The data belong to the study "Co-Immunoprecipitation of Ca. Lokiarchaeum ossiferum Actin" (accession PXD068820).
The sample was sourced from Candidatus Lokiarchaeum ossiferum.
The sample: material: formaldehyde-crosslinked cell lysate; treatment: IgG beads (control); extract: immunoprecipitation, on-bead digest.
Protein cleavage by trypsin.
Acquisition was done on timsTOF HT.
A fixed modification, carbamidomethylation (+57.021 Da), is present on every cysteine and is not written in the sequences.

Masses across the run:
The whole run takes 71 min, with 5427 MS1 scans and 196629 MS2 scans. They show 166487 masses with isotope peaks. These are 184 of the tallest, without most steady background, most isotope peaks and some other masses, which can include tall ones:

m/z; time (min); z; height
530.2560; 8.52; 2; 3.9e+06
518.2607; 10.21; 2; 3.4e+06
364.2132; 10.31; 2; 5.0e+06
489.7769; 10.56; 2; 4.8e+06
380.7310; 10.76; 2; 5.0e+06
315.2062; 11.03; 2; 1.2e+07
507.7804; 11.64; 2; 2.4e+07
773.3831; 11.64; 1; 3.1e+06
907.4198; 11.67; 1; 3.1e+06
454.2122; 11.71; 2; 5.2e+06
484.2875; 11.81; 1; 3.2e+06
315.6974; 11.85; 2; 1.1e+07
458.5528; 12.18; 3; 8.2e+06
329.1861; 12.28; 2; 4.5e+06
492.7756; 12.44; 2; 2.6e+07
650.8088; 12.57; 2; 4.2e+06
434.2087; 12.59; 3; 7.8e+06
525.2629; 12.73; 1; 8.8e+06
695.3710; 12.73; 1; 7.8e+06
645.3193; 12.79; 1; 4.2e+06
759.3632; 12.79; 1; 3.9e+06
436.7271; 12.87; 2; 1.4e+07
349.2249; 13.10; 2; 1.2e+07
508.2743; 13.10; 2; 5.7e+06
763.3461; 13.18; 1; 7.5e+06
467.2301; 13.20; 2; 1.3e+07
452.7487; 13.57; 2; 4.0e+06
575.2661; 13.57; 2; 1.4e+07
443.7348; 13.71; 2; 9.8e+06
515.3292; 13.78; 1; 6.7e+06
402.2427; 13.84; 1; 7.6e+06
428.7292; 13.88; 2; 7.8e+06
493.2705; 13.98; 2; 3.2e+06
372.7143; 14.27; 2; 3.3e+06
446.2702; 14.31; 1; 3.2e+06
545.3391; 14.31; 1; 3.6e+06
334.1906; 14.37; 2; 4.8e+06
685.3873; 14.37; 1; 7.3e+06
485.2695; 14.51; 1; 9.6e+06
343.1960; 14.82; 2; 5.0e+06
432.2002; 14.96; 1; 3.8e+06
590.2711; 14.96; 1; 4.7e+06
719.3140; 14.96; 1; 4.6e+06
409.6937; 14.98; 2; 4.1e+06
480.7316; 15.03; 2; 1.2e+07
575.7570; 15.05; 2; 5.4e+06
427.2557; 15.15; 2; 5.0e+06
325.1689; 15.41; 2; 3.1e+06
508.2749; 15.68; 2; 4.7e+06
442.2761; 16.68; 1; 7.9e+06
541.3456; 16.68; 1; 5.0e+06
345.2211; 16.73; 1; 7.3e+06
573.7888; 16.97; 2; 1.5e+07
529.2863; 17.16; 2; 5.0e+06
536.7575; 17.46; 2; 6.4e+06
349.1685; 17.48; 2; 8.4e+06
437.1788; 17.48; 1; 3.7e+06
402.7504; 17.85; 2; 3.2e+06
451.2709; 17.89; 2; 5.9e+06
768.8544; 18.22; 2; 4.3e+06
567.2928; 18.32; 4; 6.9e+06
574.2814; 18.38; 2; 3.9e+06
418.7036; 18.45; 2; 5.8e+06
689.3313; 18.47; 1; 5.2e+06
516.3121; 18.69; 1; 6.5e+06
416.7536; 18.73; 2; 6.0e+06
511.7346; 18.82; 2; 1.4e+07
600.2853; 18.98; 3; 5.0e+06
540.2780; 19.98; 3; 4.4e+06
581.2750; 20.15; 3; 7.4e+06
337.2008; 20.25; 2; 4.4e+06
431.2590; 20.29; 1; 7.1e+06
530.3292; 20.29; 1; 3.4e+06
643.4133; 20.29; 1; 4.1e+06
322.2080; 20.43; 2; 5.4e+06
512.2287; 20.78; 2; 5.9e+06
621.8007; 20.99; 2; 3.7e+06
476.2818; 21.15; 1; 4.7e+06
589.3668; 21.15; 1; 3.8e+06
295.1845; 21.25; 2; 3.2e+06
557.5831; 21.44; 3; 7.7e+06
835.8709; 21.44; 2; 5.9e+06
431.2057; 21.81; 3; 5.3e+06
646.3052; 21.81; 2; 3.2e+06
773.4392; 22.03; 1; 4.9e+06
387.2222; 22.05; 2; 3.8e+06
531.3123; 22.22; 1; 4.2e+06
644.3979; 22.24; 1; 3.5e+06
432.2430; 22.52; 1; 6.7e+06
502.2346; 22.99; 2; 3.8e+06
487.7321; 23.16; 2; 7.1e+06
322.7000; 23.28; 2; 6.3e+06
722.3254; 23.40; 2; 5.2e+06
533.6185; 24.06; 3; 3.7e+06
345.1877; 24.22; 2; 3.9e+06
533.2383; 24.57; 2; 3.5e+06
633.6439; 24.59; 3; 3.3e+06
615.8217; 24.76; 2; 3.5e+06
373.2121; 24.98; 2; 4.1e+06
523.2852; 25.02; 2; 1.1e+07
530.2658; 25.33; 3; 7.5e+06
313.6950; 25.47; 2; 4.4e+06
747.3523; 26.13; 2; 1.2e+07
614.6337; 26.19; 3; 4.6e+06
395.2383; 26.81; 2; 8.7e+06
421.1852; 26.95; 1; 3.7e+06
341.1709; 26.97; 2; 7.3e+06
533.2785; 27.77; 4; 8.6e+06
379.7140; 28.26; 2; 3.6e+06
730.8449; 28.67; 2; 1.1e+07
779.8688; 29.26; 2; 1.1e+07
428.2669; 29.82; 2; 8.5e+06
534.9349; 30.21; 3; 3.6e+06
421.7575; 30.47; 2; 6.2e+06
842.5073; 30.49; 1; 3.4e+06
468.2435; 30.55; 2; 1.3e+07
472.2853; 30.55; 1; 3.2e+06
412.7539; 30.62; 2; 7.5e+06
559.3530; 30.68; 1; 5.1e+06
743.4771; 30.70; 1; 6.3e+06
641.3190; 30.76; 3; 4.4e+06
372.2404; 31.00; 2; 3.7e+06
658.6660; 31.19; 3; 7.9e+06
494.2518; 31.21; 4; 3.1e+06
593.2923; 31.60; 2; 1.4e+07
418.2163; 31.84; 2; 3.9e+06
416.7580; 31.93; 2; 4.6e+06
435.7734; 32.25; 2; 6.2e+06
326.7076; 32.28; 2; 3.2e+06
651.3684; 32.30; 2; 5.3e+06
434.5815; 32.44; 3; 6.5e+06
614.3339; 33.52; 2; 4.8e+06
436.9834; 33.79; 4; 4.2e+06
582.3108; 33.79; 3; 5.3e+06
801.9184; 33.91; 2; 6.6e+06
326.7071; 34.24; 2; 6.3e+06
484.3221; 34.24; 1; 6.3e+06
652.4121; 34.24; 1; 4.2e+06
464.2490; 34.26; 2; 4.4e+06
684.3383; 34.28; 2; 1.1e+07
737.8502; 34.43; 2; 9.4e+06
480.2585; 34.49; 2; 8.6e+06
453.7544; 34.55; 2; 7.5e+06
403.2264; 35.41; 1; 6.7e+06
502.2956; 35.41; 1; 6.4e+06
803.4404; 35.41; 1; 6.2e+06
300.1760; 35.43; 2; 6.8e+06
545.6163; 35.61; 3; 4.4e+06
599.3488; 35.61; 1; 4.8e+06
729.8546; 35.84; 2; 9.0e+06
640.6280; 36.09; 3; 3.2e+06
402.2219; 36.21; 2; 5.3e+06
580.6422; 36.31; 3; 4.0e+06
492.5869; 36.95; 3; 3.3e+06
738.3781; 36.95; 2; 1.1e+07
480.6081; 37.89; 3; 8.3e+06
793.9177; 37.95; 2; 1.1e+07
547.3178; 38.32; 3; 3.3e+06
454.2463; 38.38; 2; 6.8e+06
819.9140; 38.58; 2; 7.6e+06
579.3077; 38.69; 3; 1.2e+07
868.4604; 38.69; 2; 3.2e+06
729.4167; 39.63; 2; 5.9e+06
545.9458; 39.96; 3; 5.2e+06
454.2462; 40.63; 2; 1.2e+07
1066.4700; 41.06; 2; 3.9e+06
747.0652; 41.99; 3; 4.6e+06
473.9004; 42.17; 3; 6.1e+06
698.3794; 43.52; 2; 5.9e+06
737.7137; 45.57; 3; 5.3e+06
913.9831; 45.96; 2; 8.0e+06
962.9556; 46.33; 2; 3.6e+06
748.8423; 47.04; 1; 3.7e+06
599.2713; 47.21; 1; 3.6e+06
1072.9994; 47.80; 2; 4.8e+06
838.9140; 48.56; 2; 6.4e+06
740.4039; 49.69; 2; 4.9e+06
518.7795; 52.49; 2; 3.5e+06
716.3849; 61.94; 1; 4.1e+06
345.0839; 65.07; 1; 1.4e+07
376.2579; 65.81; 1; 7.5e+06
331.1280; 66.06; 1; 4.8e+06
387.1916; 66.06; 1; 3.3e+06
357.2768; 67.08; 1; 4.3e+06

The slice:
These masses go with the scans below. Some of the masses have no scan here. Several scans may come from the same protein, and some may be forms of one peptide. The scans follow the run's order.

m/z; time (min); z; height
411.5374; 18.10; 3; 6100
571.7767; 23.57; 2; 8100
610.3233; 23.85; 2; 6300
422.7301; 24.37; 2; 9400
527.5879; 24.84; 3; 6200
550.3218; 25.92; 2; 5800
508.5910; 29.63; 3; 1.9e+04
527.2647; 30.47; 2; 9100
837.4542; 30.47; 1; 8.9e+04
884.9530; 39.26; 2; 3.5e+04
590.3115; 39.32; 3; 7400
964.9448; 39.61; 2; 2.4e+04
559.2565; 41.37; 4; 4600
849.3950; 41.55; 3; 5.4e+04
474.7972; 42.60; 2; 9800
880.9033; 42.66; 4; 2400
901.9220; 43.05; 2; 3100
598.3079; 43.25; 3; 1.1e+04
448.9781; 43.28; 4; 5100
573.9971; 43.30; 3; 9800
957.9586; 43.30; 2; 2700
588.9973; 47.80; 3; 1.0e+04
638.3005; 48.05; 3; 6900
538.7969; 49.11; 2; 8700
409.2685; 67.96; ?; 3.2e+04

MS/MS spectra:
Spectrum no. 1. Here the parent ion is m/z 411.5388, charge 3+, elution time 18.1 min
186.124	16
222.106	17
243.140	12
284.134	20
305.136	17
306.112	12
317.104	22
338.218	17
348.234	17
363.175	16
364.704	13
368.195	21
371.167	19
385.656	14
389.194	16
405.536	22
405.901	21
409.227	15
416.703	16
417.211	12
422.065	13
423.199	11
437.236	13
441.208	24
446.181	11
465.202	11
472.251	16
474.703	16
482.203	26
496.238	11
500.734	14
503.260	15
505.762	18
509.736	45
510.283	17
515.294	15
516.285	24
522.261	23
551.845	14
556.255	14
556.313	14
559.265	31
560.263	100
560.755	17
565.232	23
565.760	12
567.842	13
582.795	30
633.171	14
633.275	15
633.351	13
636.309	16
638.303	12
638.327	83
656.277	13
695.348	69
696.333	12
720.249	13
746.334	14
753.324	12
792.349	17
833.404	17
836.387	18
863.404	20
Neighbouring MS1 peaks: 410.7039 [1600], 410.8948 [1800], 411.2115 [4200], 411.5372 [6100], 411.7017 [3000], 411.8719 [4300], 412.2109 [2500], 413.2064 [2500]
Peak labels: nothing assigned
Plausible peptides: no reliable match

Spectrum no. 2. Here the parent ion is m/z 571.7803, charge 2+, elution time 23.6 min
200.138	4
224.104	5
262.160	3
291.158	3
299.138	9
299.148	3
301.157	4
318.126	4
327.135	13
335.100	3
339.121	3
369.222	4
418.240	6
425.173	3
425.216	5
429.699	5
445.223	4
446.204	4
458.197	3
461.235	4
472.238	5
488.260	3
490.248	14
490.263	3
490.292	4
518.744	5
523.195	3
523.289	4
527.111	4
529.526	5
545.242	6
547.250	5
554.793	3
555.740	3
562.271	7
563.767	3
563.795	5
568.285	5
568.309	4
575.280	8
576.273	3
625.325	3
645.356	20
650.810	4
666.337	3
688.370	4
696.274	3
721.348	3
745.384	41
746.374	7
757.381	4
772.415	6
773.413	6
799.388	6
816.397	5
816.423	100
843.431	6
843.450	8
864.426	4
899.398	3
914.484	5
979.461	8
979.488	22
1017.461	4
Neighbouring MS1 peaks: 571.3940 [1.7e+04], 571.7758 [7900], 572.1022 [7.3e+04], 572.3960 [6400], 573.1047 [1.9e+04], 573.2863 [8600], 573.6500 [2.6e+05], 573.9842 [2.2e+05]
Peak labels: [(461.235, "y4"), (575.280, "y5 +N"), (688.370, "y6 +I"), (745.384, "y7 +G"), (816.423, "y8 +A"), (979.488, "y9 +Y"), (490.248, "y9²⁺"), (327.135, "b2 +YY"), (200.138, "y2-H2O"), (299.138, "a2")]
Plausible peptides: {"YYAGINNEAK": "99%"}
Source protein: Tetratricopeptide repeat protein (NEF87_003964, A0ABY6HVZ0)

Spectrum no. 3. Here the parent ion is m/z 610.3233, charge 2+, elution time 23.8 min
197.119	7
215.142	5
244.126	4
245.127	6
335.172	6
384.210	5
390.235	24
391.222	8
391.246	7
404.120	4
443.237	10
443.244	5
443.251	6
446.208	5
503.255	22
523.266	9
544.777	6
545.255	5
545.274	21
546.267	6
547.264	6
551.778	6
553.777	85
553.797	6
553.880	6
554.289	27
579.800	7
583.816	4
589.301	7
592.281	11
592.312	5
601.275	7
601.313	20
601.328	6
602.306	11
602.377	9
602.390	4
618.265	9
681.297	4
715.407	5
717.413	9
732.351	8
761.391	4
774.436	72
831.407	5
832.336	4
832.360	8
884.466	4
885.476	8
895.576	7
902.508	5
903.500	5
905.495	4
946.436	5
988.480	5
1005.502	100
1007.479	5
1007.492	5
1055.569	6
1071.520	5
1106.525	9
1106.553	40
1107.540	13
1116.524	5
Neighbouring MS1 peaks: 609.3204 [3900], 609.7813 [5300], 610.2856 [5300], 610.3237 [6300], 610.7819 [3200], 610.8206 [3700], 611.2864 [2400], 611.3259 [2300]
Peak labels: nothing assigned
Plausible peptides: no confident match

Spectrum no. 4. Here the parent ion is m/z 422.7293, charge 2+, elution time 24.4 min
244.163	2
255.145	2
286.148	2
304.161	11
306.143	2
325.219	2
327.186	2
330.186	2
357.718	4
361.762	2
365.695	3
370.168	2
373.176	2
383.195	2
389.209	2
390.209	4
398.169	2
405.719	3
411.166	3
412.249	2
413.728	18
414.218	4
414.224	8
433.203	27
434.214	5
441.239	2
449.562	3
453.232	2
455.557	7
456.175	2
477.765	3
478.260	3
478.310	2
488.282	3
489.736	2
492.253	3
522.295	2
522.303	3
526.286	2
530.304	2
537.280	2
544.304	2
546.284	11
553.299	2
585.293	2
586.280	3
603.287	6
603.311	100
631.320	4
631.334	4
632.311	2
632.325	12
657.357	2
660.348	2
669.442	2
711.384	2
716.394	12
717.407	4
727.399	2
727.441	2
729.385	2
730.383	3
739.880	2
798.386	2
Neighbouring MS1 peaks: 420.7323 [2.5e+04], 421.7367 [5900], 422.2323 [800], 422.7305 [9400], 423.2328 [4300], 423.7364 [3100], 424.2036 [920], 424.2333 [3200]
Peak labels: [(304.161, "y2 +ER"), (433.203, "y3 +E"), (546.284, "y4 +L"), (603.311, "y5 +G"), (716.394, "y6 +I"), (412.249, "b4"), (286.148, "y2-H2O"), (585.293, "y5-H2O"), (586.280, "y5-NH3"), (413.728, "prec-H2O²⁺"), (414.218, "prec-NH3²⁺")]
Plausible peptides: {"QIGLEER": "98%"}
Source protein: ABC transporter ATP-binding protein (NEF87_000986, A0ABY6HQ73)

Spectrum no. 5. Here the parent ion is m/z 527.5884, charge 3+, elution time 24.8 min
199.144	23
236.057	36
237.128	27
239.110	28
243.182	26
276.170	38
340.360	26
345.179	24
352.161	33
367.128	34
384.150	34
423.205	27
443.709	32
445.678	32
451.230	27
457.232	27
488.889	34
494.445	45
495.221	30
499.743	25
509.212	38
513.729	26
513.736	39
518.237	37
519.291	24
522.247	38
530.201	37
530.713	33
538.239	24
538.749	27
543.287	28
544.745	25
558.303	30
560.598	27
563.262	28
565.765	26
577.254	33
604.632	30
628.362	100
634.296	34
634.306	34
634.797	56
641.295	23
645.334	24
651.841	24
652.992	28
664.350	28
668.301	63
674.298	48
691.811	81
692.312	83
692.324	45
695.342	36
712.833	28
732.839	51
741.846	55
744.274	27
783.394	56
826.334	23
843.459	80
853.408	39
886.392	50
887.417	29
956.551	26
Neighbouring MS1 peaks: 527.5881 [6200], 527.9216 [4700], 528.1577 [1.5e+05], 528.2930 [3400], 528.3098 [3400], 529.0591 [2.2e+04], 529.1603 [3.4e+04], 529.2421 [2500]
Peak labels: [(558.303, "y4"), (695.342, "y5 +H"), (853.408, "y7 +AS"), (565.765, "y9²⁺ +NY"), (634.296, "y10²⁺ +H"), (691.811, "y11²⁺ +D"), (199.144, "b2 +VV"), (451.230, "b4 +DH"), (886.392, "b8"), (443.709, "b8²⁺"), (276.170, "y2-H2O"), (499.743, "y8-H2O²⁺"), (732.839, "y12-NH3²⁺"), (692.312, "y11²⁺ isotope")]
Plausible peptides: {"VVDHNYASHTYFK": "98%"}
Source protein: F420-non-reducing hydrogenase vhc subunit A (NEF87_001639, A0ABY6HPB6)

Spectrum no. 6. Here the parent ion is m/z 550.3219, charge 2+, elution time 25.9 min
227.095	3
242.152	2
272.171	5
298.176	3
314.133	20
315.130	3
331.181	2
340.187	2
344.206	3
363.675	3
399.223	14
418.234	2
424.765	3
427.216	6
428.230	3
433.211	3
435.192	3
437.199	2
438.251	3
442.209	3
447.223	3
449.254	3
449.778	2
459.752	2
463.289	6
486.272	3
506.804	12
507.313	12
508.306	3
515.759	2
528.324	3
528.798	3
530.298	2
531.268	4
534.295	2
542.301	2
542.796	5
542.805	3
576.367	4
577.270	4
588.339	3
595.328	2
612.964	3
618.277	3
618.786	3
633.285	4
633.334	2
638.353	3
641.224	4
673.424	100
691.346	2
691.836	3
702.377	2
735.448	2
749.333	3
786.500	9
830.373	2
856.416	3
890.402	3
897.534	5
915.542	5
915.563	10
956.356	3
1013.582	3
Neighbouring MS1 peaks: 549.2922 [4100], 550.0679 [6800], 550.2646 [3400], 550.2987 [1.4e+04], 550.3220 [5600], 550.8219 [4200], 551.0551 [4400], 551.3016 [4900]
Peak labels: [(463.289, "y4"), (576.367, "y5 +I"), (673.424, "y6 +P"), (786.500, "y7 +I"), (915.542, "y8 +E"), (506.804, "y9²⁺ +P"), (314.133, "b3 +SPE"), (427.216, "b4 +I"), (897.534, "y8-H2O"), (399.223, "a4"), (298.176, "int(PIS)"), (340.187, "int(PEI)")]
Plausible peptides: {"SPEIPISTKK": "99%"}
Source protein: Uncharacterized protein (NEF87_003829, A0ABY6HVL2)

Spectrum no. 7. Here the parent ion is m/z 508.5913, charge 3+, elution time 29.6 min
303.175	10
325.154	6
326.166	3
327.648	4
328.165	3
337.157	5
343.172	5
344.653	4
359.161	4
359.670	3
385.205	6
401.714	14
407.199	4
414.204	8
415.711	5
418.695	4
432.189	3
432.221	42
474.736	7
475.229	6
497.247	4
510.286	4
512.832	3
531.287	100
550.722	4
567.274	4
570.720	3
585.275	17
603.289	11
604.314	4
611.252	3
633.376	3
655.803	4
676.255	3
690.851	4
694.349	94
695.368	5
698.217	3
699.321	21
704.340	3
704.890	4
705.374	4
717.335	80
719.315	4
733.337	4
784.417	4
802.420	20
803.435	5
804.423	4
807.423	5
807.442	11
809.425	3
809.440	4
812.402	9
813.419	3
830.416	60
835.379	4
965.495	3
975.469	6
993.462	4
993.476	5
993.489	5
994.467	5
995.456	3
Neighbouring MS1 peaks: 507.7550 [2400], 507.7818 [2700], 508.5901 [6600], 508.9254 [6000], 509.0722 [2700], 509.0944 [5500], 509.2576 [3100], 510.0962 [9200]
Peak labels: nothing assigned
Plausible peptides: not identified

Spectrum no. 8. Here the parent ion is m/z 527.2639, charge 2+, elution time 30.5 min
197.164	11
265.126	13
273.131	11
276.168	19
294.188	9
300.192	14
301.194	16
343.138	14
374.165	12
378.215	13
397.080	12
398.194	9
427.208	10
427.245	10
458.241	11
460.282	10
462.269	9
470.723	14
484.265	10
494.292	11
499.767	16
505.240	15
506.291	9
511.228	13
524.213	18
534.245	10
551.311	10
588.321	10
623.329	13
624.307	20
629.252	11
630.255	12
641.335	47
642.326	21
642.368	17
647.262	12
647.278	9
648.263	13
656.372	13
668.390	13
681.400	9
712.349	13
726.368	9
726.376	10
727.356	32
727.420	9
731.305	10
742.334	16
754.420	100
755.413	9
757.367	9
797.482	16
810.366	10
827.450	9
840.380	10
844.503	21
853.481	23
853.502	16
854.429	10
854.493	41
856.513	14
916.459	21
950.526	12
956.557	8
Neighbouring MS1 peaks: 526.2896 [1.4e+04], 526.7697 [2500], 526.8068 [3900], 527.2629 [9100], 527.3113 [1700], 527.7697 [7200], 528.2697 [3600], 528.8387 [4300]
Peak labels: [(494.292, "y4"), (916.459, "y7 +YVC"), (647.262, "b5"), (629.252, "b5-H2O"), (742.334, "b6-H2O"), (273.131, "a2")]
Plausible peptides: {"HYVCSIFK": "90%"}
Source protein: Bifunctional purine biosynthesis protein PurH (NEF87_001437, A0ABY6HNS5)

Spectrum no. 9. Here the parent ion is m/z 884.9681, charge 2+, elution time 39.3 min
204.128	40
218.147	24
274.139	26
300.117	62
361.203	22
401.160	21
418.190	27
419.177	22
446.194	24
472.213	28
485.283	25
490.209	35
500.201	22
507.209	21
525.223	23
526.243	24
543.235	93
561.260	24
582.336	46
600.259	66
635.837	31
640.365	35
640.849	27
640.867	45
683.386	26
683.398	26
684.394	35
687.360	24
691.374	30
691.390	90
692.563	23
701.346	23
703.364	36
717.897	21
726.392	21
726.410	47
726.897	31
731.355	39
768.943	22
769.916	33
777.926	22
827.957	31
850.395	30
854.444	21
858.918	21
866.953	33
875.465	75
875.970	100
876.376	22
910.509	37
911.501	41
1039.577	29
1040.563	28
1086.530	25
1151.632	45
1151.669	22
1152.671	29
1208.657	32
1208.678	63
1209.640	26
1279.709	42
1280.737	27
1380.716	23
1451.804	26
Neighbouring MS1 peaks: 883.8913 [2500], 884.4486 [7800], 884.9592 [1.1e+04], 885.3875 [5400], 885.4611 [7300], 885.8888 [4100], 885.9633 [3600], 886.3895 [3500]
Peak labels: [(582.336, "y5"), (683.386, "y6 +T"), (910.509, "y8 +NL"), (1151.669, "y10 +LQ"), (1208.678, "y11 +G"), (1279.709, "y12 +A"), (640.365, "y12²⁺"), (1451.804, "y14 +AT"), (726.410, "y14²⁺"), (490.209, "b5"), (561.260, "b6 +A"), (731.355, "b8 +GL"), (1086.530, "b11 +QNL"), (717.897, "y14-NH3²⁺"), (300.117, "b3-H2O"), (472.213, "b5-H2O"), (543.235, "b6-H2O"), (600.259, "b7-H2O"), (703.364, "a8"), (875.970, "prec-H2O²⁺"), (274.139, "int(TTA)"), (640.867, "y12²⁺ isotope"), (1152.671, "y10 isotope")]
Plausible peptides: {"DTTATAGLQNLTQLHGK": "98%"}
Source protein: Bifunctional purine biosynthesis protein PurH (NEF87_001437, A0ABY6HNS5)

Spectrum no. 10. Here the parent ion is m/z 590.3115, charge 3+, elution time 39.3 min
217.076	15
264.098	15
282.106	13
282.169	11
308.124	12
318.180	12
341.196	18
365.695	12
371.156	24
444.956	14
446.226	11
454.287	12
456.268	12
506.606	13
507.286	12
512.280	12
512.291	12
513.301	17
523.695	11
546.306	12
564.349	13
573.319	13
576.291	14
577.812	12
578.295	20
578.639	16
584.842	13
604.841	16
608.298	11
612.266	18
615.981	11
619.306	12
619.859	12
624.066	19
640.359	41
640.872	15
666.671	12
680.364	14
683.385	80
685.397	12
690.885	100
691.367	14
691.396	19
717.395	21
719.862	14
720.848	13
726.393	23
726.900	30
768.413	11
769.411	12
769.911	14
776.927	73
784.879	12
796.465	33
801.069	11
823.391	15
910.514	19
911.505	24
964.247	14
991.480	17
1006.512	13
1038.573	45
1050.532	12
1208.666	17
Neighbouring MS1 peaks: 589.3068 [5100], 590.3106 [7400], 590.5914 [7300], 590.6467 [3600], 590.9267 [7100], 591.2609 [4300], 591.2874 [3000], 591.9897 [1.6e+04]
The same neutral mass as scan 9, in a different charge state and at about the same time. The peaks in common include scan 9's y6, y8, y11, y12²⁺ and y14²⁺.
Peak labels: [(341.196, "y3 +HGK"), (683.385, "y6 +TQL"), (796.465, "y7 +L"), (910.514, "y8 +N"), (1038.573, "y9 +Q"), (1208.666, "y11 +GL"), (604.841, "y11²⁺"), (640.359, "y12²⁺ +A"), (690.885, "y13²⁺ +T"), (726.393, "y14²⁺ +A"), (776.927, "y15²⁺ +T"), (717.395, "y14-H2O²⁺"), (768.413, "y15-NH3²⁺"), (371.156, "b4-H2O"), (726.900, "y14²⁺ isotope")]
Plausible peptides: {"DTTATAGLQNLTQLHGK": "99%"}
Source protein: Bifunctional purine biosynthesis protein PurH (NEF87_001437, A0ABY6HNS5)

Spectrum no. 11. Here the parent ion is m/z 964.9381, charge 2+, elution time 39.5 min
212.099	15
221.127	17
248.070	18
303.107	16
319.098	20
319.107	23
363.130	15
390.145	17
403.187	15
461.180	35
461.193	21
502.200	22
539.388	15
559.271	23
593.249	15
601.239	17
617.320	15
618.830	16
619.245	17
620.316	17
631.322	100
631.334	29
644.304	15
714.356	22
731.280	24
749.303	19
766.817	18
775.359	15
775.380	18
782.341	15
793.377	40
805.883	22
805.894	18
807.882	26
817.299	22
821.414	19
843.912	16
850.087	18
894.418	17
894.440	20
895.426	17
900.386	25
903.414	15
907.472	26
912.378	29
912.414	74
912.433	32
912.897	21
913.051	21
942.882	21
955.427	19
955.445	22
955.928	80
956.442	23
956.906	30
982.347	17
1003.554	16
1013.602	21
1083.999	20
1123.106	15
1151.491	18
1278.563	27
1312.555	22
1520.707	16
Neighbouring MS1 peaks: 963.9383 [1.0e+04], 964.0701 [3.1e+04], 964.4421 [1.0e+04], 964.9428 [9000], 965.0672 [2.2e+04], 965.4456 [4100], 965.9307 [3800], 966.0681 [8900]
Peak labels: nothing assigned
Plausible peptides: unknown

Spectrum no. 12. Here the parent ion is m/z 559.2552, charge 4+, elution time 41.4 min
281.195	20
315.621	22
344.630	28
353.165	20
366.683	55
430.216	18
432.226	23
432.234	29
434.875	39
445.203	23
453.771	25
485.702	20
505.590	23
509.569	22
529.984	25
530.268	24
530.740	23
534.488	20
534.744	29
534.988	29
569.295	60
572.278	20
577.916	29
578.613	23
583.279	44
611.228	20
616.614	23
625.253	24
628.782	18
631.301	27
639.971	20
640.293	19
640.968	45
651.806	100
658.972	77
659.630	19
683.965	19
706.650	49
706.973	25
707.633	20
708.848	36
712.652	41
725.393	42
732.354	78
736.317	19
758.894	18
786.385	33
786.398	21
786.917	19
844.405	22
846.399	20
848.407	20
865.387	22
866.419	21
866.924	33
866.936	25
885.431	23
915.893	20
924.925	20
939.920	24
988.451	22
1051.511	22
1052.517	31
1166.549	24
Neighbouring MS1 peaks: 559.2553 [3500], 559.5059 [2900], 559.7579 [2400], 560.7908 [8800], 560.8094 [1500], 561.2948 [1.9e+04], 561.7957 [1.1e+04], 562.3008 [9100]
Peak labels: [(432.234, "y3 +WAR"), (569.295, "y4 +H"), (732.354, "y5 +Y"), (366.683, "y5²⁺"), (1051.511, "y8 +TFA"), (583.279, "y9²⁺ +N"), (651.806, "y10²⁺ +H"), (434.875, "y10³⁺"), (505.590, "y12³⁺ +VI"), (786.398, "y13²⁺ +G"), (866.419, "y14²⁺ +C"), (639.971, "y16³⁺ +AD"), (658.972, "y17³⁺ +G"), (534.488, "y18⁴⁺ +C"), (534.744, "y18⁴⁺ isotope"), (866.924, "y14²⁺ isotope")]
Plausible peptides: {"VCGADCGVIHNTFAYHWAR": "99%"}
Source protein: F420-non-reducing hydrogenase vhc subunit A (NEF87_001639, A0ABY6HPB6)

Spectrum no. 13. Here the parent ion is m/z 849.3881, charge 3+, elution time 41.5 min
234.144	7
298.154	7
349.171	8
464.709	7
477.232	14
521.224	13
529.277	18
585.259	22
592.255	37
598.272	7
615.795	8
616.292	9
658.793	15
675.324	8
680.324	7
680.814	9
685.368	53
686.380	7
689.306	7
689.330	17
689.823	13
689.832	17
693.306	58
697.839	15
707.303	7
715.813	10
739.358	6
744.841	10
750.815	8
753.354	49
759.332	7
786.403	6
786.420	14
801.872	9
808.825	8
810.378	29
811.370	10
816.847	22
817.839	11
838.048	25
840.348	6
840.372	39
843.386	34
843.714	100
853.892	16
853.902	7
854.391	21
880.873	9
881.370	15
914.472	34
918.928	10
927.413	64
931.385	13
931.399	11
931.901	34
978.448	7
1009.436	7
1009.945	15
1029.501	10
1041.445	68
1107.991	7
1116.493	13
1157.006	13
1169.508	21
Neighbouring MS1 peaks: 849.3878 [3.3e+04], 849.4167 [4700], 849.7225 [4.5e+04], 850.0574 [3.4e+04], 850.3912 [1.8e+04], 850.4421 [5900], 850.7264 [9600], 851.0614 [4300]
Peak labels: nothing assigned
Plausible peptides: no reliable match

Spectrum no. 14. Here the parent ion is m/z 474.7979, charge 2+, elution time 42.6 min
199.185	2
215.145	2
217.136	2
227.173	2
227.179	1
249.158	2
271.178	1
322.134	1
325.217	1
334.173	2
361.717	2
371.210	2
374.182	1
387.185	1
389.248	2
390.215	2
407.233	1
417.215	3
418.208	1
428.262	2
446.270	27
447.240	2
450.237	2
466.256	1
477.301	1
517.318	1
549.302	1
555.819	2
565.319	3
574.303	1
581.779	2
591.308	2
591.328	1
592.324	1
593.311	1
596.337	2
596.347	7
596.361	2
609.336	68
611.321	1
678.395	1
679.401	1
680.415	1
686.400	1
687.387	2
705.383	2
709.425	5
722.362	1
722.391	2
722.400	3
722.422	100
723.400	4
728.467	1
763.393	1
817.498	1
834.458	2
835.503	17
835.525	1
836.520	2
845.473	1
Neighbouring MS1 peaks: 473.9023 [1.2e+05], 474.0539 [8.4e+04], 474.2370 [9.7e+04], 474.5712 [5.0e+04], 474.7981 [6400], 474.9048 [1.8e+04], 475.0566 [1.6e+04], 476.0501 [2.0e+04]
Peak labels: nothing assigned
Plausible peptides: unassigned

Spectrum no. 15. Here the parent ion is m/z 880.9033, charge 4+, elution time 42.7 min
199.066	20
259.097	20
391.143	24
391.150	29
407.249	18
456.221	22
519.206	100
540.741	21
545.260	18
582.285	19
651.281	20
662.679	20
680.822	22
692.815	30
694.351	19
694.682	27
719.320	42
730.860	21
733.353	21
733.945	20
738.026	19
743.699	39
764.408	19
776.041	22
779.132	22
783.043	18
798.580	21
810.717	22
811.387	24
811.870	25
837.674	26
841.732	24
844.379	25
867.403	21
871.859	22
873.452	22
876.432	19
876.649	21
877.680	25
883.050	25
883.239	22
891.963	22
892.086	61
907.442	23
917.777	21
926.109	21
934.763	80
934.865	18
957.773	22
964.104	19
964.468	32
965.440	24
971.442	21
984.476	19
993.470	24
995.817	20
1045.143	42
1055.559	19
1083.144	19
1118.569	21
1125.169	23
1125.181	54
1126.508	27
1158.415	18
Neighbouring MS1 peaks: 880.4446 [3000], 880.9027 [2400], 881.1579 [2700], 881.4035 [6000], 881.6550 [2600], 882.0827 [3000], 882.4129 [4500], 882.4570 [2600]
Peak labels: [(391.143, "y3 +NEE"), (519.206, "y4 +Q"), (719.320, "y6 +SI"), (407.249, "b3 +RIH"), (764.408, "b6 +EID"), (993.470, "b17²⁺"), (810.717, "b21³⁺"), (892.086, "b23³⁺ +DE"), (934.763, "b24³⁺ +Q"), (1125.181, "b29³⁺"), (259.097, "y2-H2O"), (733.353, "b12-NH3²⁺"), (984.476, "b17-H2O²⁺"), (876.649, "prec-NH3⁴⁺")]
Plausible peptides: {"RIHEIDFVDNDKLESSSIEDSDEQSIQNEE": "90%"}
Source protein: ABC transporter ATP-binding protein (NEF87_000986, A0ABY6HQ73)

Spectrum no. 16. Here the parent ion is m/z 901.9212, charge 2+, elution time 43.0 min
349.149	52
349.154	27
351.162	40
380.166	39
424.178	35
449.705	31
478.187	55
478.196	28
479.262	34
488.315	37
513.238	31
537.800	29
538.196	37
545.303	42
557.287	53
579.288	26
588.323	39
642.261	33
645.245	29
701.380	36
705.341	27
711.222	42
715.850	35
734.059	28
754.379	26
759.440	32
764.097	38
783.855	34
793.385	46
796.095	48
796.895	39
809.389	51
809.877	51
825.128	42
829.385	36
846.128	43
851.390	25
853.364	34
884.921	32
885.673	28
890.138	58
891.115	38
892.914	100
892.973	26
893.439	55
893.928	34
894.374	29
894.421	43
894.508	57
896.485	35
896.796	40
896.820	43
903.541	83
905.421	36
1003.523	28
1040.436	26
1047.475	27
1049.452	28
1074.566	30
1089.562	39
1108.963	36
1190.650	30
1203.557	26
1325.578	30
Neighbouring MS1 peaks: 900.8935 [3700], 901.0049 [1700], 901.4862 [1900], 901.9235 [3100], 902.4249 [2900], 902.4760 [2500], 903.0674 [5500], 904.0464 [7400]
Peak labels: [(479.262, "y4"), (754.379, "y6 +QF"), (1203.557, "y10"), (809.389, "y14²⁺"), (513.238, "b5"), (1049.452, "b10"), (829.385, "y15-NH3²⁺"), (892.914, "prec-H2O²⁺")]
Plausible peptides: {"QGPTESNSTFQFGFQK": "90%"}
Source protein: Uncharacterized protein (NEF87_003829, A0ABY6HVL2)

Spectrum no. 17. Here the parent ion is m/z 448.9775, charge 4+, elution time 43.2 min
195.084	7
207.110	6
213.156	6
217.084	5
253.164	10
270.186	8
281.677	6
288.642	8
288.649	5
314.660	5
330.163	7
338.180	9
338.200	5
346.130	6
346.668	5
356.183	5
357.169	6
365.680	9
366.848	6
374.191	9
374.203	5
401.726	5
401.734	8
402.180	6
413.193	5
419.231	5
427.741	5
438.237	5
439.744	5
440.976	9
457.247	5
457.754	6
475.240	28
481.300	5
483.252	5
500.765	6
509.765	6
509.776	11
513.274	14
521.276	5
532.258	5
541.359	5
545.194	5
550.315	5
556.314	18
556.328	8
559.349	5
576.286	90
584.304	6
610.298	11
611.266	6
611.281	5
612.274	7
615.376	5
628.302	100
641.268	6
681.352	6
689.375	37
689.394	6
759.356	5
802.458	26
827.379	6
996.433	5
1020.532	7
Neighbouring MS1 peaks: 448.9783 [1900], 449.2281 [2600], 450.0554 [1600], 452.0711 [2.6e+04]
Peak labels: [(338.180, "y2 +YR"), (475.240, "y3 +H"), (576.286, "y4 +T"), (288.649, "y4²⁺"), (689.375, "y5 +I"), (802.458, "y6 +I"), (401.734, "y6²⁺"), (509.765, "y8²⁺ +SE"), (513.274, "b4"), (628.302, "b5 +D"), (314.660, "b5²⁺"), (457.247, "y7-H2O²⁺"), (500.765, "y8-H2O²⁺"), (253.164, "b2-NH3"), (610.298, "b5-H2O"), (611.281, "b5-NH3"), (330.163, "int(SEI)")]
Plausible peptides: {"LRENDFSEIITHYR": "99%"}
Source protein: ABC transporter ATP-binding protein (NEF87_000986, A0ABY6HQ73)

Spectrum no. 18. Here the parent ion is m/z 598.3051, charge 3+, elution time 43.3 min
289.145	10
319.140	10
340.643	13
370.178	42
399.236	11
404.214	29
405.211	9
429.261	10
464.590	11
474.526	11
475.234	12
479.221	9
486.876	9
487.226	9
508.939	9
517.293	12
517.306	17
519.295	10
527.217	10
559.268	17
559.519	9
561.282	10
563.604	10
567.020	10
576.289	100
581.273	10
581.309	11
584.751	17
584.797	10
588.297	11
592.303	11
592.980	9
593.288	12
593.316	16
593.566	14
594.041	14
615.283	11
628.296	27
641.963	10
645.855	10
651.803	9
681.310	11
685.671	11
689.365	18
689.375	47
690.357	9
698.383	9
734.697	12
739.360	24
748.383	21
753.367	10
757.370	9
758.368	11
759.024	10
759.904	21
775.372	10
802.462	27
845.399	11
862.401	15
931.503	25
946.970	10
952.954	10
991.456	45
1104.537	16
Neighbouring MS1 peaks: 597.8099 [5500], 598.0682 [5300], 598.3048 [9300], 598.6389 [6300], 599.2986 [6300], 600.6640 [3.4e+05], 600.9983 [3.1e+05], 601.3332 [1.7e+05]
The same neutral mass as scan 17, in a different charge state and at about the same time. The peaks in common include scan 17's b5, y3, y4, y5 and y6.
Peak labels: [(475.234, "y3 +HYR"), (576.289, "y4 +T"), (689.375, "y5 +I"), (802.462, "y6 +I"), (931.503, "y7 +E"), (399.236, "b3 +LRE"), (628.296, "b5 +ND"), (775.372, "b6 +F"), (862.401, "b7 +S"), (991.456, "b8 +E"), (1104.537, "b9 +I"), (559.268, "y4-NH3"), (753.367, "y12-H2O²⁺"), (757.370, "b6-H2O"), (487.226, "b8-H2O²⁺"), (592.303, "prec-H2O³⁺")]
Plausible peptides: {"LRENDFSEIITHYR": "99%"}
Source protein: ABC transporter ATP-binding protein (NEF87_000986, A0ABY6HQ73)

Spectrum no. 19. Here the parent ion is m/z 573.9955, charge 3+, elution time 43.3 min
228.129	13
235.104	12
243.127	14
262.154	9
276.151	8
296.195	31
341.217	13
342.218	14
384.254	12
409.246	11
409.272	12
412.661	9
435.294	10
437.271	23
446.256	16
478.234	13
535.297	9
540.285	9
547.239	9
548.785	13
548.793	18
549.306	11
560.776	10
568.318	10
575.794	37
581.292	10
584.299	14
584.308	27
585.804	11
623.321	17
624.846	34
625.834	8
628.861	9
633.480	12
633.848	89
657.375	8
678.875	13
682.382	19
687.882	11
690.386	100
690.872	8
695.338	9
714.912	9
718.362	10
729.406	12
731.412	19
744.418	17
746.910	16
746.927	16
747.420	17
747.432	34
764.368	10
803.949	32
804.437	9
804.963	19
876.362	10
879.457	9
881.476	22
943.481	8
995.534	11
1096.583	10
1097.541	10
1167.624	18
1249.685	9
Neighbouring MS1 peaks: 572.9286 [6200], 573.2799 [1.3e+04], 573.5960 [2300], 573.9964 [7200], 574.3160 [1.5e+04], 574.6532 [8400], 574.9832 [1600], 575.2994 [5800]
Peak labels: [(276.151, "y2 +EK"), (446.256, "y4 +GI"), (744.418, "y7 +NIA"), (881.476, "y8 +H"), (995.534, "y9 +N"), (1096.583, "y10 +T"), (548.793, "y10²⁺"), (1167.624, "y11 +A"), (584.308, "y11²⁺"), (633.848, "y12²⁺ +V"), (690.386, "y13²⁺ +I"), (746.927, "y14²⁺ +I"), (803.949, "y15²⁺ +N"), (341.217, "b3 +LNI"), (540.285, "y10-NH3²⁺"), (575.794, "y11-NH3²⁺"), (624.846, "y12-H2O²⁺"), (437.271, "b4-NH3"), (628.861, "b12-H2O²⁺"), (657.375, "b13-H2O²⁺"), (568.318, "prec-NH3³⁺")]
Plausible peptides: {"LNIIVATNHNIAGIEK": "99%"}
Source protein: F420-non-reducing hydrogenase vhc subunit A (NEF87_001639, A0ABY6HPB6)

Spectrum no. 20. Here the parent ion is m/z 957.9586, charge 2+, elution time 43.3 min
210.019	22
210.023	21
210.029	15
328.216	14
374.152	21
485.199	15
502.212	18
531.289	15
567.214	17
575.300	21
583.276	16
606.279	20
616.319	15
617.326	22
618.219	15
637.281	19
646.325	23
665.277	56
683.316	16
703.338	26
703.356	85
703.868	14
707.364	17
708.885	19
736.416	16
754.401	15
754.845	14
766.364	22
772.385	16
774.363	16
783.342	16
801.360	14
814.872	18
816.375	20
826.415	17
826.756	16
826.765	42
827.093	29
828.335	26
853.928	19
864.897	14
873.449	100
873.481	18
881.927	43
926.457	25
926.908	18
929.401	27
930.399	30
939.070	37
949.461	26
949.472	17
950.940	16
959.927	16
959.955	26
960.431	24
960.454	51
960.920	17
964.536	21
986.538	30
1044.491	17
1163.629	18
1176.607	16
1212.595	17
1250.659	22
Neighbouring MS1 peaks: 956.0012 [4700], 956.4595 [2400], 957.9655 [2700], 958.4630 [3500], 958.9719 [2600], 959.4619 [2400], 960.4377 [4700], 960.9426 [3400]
Peak labels: [(575.300, "y5"), (646.325, "y6 +A"), (703.356, "y7 +G"), (873.449, "y9 +GI"), (986.538, "y10 +L"), (1250.659, "y12 +YT"), (703.868, "y14²⁺ +GV"), (754.401, "y15²⁺ +T"), (665.277, "b6"), (828.335, "b7 +Y"), (929.401, "b8 +T"), (1212.595, "b11 +LGI"), (617.326, "y12-NH3²⁺"), (637.281, "a6"), (949.461, "prec-NH3²⁺"), (930.399, "b8 isotope")]
Plausible peptides: {"EYDTGVYTLGIGAGQQSR": "99%"}
Source protein: Bifunctional purine biosynthesis protein PurH (NEF87_001437, A0ABY6HNS5)

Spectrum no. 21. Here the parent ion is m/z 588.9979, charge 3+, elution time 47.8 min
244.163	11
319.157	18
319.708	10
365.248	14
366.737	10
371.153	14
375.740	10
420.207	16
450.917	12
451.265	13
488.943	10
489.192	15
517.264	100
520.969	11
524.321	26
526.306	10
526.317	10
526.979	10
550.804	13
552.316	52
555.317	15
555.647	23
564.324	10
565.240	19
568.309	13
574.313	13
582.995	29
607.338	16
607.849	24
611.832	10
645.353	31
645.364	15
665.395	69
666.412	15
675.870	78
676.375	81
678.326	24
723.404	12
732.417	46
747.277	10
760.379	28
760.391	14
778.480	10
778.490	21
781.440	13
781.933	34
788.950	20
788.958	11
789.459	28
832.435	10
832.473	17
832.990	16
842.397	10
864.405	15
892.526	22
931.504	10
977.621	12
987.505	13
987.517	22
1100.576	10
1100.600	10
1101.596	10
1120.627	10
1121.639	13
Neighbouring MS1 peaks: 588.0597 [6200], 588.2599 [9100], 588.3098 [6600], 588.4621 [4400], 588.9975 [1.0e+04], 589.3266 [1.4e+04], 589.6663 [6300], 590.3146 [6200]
Peak labels: [(319.157, "y3 +DGK"), (420.207, "y4 +T"), (517.264, "y5 +P"), (645.353, "y6 +K"), (760.379, "y7 +D"), (987.505, "y10 +GGL"), (1100.600, "y11 +L"), (550.804, "y11²⁺"), (607.338, "y12²⁺ +I"), (675.870, "y13²⁺ +H"), (732.417, "y14²⁺ +L"), (788.958, "y15²⁺ +L"), (526.306, "y15³⁺"), (832.473, "y16²⁺ +S"), (555.317, "y16³⁺"), (552.316, "b5"), (665.395, "b6 +I"), (778.480, "b7 +L"), (892.526, "b9 +GG"), (1120.627, "b11 +LD"), (781.440, "b15²⁺"), (723.404, "y14-H2O²⁺"), (524.321, "a5"), (582.995, "prec-H2O³⁺"), (371.153, "int(PTDG)"), (451.265, "int(SLLH)"), (555.647, "y16³⁺ isotope"), (676.375, "y13²⁺ isotope"), (1101.596, "y11 isotope"), (1121.639, "b11 isotope")]
Plausible peptides: {"TSLLHILGGLDKPTDGK": "99%"}
Source protein: ABC transporter ATP-binding protein (NEF87_000986, A0ABY6HQ73)

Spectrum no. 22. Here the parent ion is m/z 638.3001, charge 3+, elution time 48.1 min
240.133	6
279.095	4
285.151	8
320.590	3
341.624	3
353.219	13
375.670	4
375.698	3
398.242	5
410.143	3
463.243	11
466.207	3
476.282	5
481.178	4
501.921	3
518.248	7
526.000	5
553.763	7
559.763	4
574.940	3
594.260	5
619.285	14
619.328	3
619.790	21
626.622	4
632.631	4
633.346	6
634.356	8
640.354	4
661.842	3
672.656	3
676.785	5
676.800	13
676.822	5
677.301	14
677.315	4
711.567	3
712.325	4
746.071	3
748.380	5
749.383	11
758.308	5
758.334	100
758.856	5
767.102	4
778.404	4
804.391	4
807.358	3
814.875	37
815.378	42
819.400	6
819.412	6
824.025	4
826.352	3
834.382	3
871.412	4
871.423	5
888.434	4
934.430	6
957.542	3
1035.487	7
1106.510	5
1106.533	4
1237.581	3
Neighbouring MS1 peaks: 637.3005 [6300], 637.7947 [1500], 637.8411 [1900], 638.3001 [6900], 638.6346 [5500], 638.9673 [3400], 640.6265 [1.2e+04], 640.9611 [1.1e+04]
Peak labels: [(463.243, "y3 +CRK"), (633.346, "y5 +GI"), (748.380, "y6 +D"), (819.412, "y7 +A"), (934.430, "y8 +D"), (1035.487, "y9 +T"), (518.248, "y9²⁺"), (1106.533, "y10 +A"), (553.763, "y10²⁺"), (1237.581, "y11 +M"), (619.285, "y11²⁺"), (676.800, "y12²⁺ +D"), (758.334, "y13²⁺ +Y"), (814.875, "y14²⁺ +I"), (871.412, "y15²⁺ +L"), (285.151, "b3 +GNL"), (398.242, "b4 +I"), (807.358, "b7 +YDM"), (632.631, "prec-NH3³⁺"), (279.095, "int(YD)"), (677.301, "y12²⁺ isotope"), (815.378, "y14²⁺ isotope")]
Plausible peptides: {"GNLIYDMATDADGICRK": "99%"}
Source protein: F420-non-reducing hydrogenase vhc subunit A (NEF87_001639, A0ABY6HPB6)

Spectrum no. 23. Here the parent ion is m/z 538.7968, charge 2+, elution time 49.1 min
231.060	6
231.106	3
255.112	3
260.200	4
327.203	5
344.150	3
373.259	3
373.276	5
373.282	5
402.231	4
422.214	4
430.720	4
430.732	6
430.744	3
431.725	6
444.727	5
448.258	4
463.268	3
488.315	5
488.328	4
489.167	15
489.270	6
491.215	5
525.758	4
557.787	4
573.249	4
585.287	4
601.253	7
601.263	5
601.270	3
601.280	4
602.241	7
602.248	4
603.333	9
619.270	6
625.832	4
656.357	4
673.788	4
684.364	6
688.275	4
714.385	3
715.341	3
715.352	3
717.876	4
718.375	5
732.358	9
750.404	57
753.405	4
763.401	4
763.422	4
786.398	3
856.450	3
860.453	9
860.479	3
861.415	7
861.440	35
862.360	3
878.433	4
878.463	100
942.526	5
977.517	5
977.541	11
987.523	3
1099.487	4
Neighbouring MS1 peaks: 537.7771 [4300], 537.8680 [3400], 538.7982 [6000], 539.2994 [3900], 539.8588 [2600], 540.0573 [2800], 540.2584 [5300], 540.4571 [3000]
Peak labels: [(260.200, "y2 +LK"), (373.282, "y3 +L"), (488.315, "y4 +D"), (603.333, "y5 +D"), (750.404, "y6 +F"), (878.463, "y7 +Q"), (977.541, "y8 +V"), (489.270, "y8²⁺"), (327.203, "b3 +VVQ"), (860.453, "y7-H2O"), (861.440, "y7-NH3"), (430.732, "y7-H2O²⁺"), (231.060, "int(DD)"), (491.215, "int(FDDL)")]
Plausible peptides: {"VVQFDDLLK": "99%"}
Source protein: Bifunctional purine biosynthesis protein PurH (NEF87_001437, A0ABY6HNS5)

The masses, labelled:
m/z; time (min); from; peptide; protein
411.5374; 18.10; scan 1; no label; -
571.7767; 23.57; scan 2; YYAGINNEAK; Tetratricopeptide repeat protein (A0ABY6HVZ0)
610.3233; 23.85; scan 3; no label; -
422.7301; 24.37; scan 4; QIGLEER; ABC transporter ATP-binding protein (A0ABY6HQ73)
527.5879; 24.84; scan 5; VVDHNYASHTYFK; F420-non-reducing hydrogenase vhc subunit A (A0ABY6HPB6)
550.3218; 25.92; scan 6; SPEIPISTKK; Uncharacterized protein (A0ABY6HVL2)
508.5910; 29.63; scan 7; no label; -
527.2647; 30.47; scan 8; HYVCSIFK; Bifunctional purine biosynthesis protein PurH (A0ABY6HNS5)
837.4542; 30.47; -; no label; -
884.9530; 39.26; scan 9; DTTATAGLQNLTQLHGK; Bifunctional purine biosynthesis protein PurH (A0ABY6HNS5)
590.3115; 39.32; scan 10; DTTATAGLQNLTQLHGK; Bifunctional purine biosynthesis protein PurH (A0ABY6HNS5)
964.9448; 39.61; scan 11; no label; -
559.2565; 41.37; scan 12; VCGADCGVIHNTFAYHWAR; F420-non-reducing hydrogenase vhc subunit A (A0ABY6HPB6)
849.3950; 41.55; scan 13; no label; -
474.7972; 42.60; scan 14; no label; -
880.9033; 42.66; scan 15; RIHEIDFVDNDKLESSSIEDSDEQSIQNEE; ABC transporter ATP-binding protein (A0ABY6HQ73)
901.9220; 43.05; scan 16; QGPTESNSTFQFGFQK; Uncharacterized protein (A0ABY6HVL2)
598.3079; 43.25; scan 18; LRENDFSEIITHYR; ABC transporter ATP-binding protein (A0ABY6HQ73)
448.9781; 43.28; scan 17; LRENDFSEIITHYR; ABC transporter ATP-binding protein (A0ABY6HQ73)
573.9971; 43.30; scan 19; LNIIVATNHNIAGIEK; F420-non-reducing hydrogenase vhc subunit A (A0ABY6HPB6)
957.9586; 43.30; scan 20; EYDTGVYTLGIGAGQQSR; Bifunctional purine biosynthesis protein PurH (A0ABY6HNS5)
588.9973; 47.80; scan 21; TSLLHILGGLDKPTDGK; ABC transporter ATP-binding protein (A0ABY6HQ73)
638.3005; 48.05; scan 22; GNLIYDMATDADGICRK; F420-non-reducing hydrogenase vhc subunit A (A0ABY6HPB6)
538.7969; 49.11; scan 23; VVQFDDLLK; Bifunctional purine biosynthesis protein PurH (A0ABY6HNS5)
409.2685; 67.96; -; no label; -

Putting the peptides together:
- Scans 4, 15, 17, 18 and 21: 4 peptides of ABC transporter ATP-binding protein (NEF87_000986, A0ABY6HQ73). These scans cover residues 4-17, 71-87, 154-160 and 249-278 of its 278 residues.
- Scans 5, 12, 19 and 22: 4 peptides of F420-non-reducing hydrogenase vhc subunit A (NEF87_001639, A0ABY6HPB6). These scans cover residues 272-284, 323-341 and 387-419 of its 445 residues.
- Scans 6 and 16: 2 peptides of Uncharacterized protein (NEF87_003829, A0ABY6HVL2). These scans cover residues 347-362 and 562-571 of its 648 residues.
- Scans 8, 9, 10, 20 and 23: 4 peptides of Bifunctional purine biosynthesis protein PurH (NEF87_001437, A0ABY6HNS5). These scans cover residues 243-259, 286-293, 373-381 and 449-466 of its 545 residues.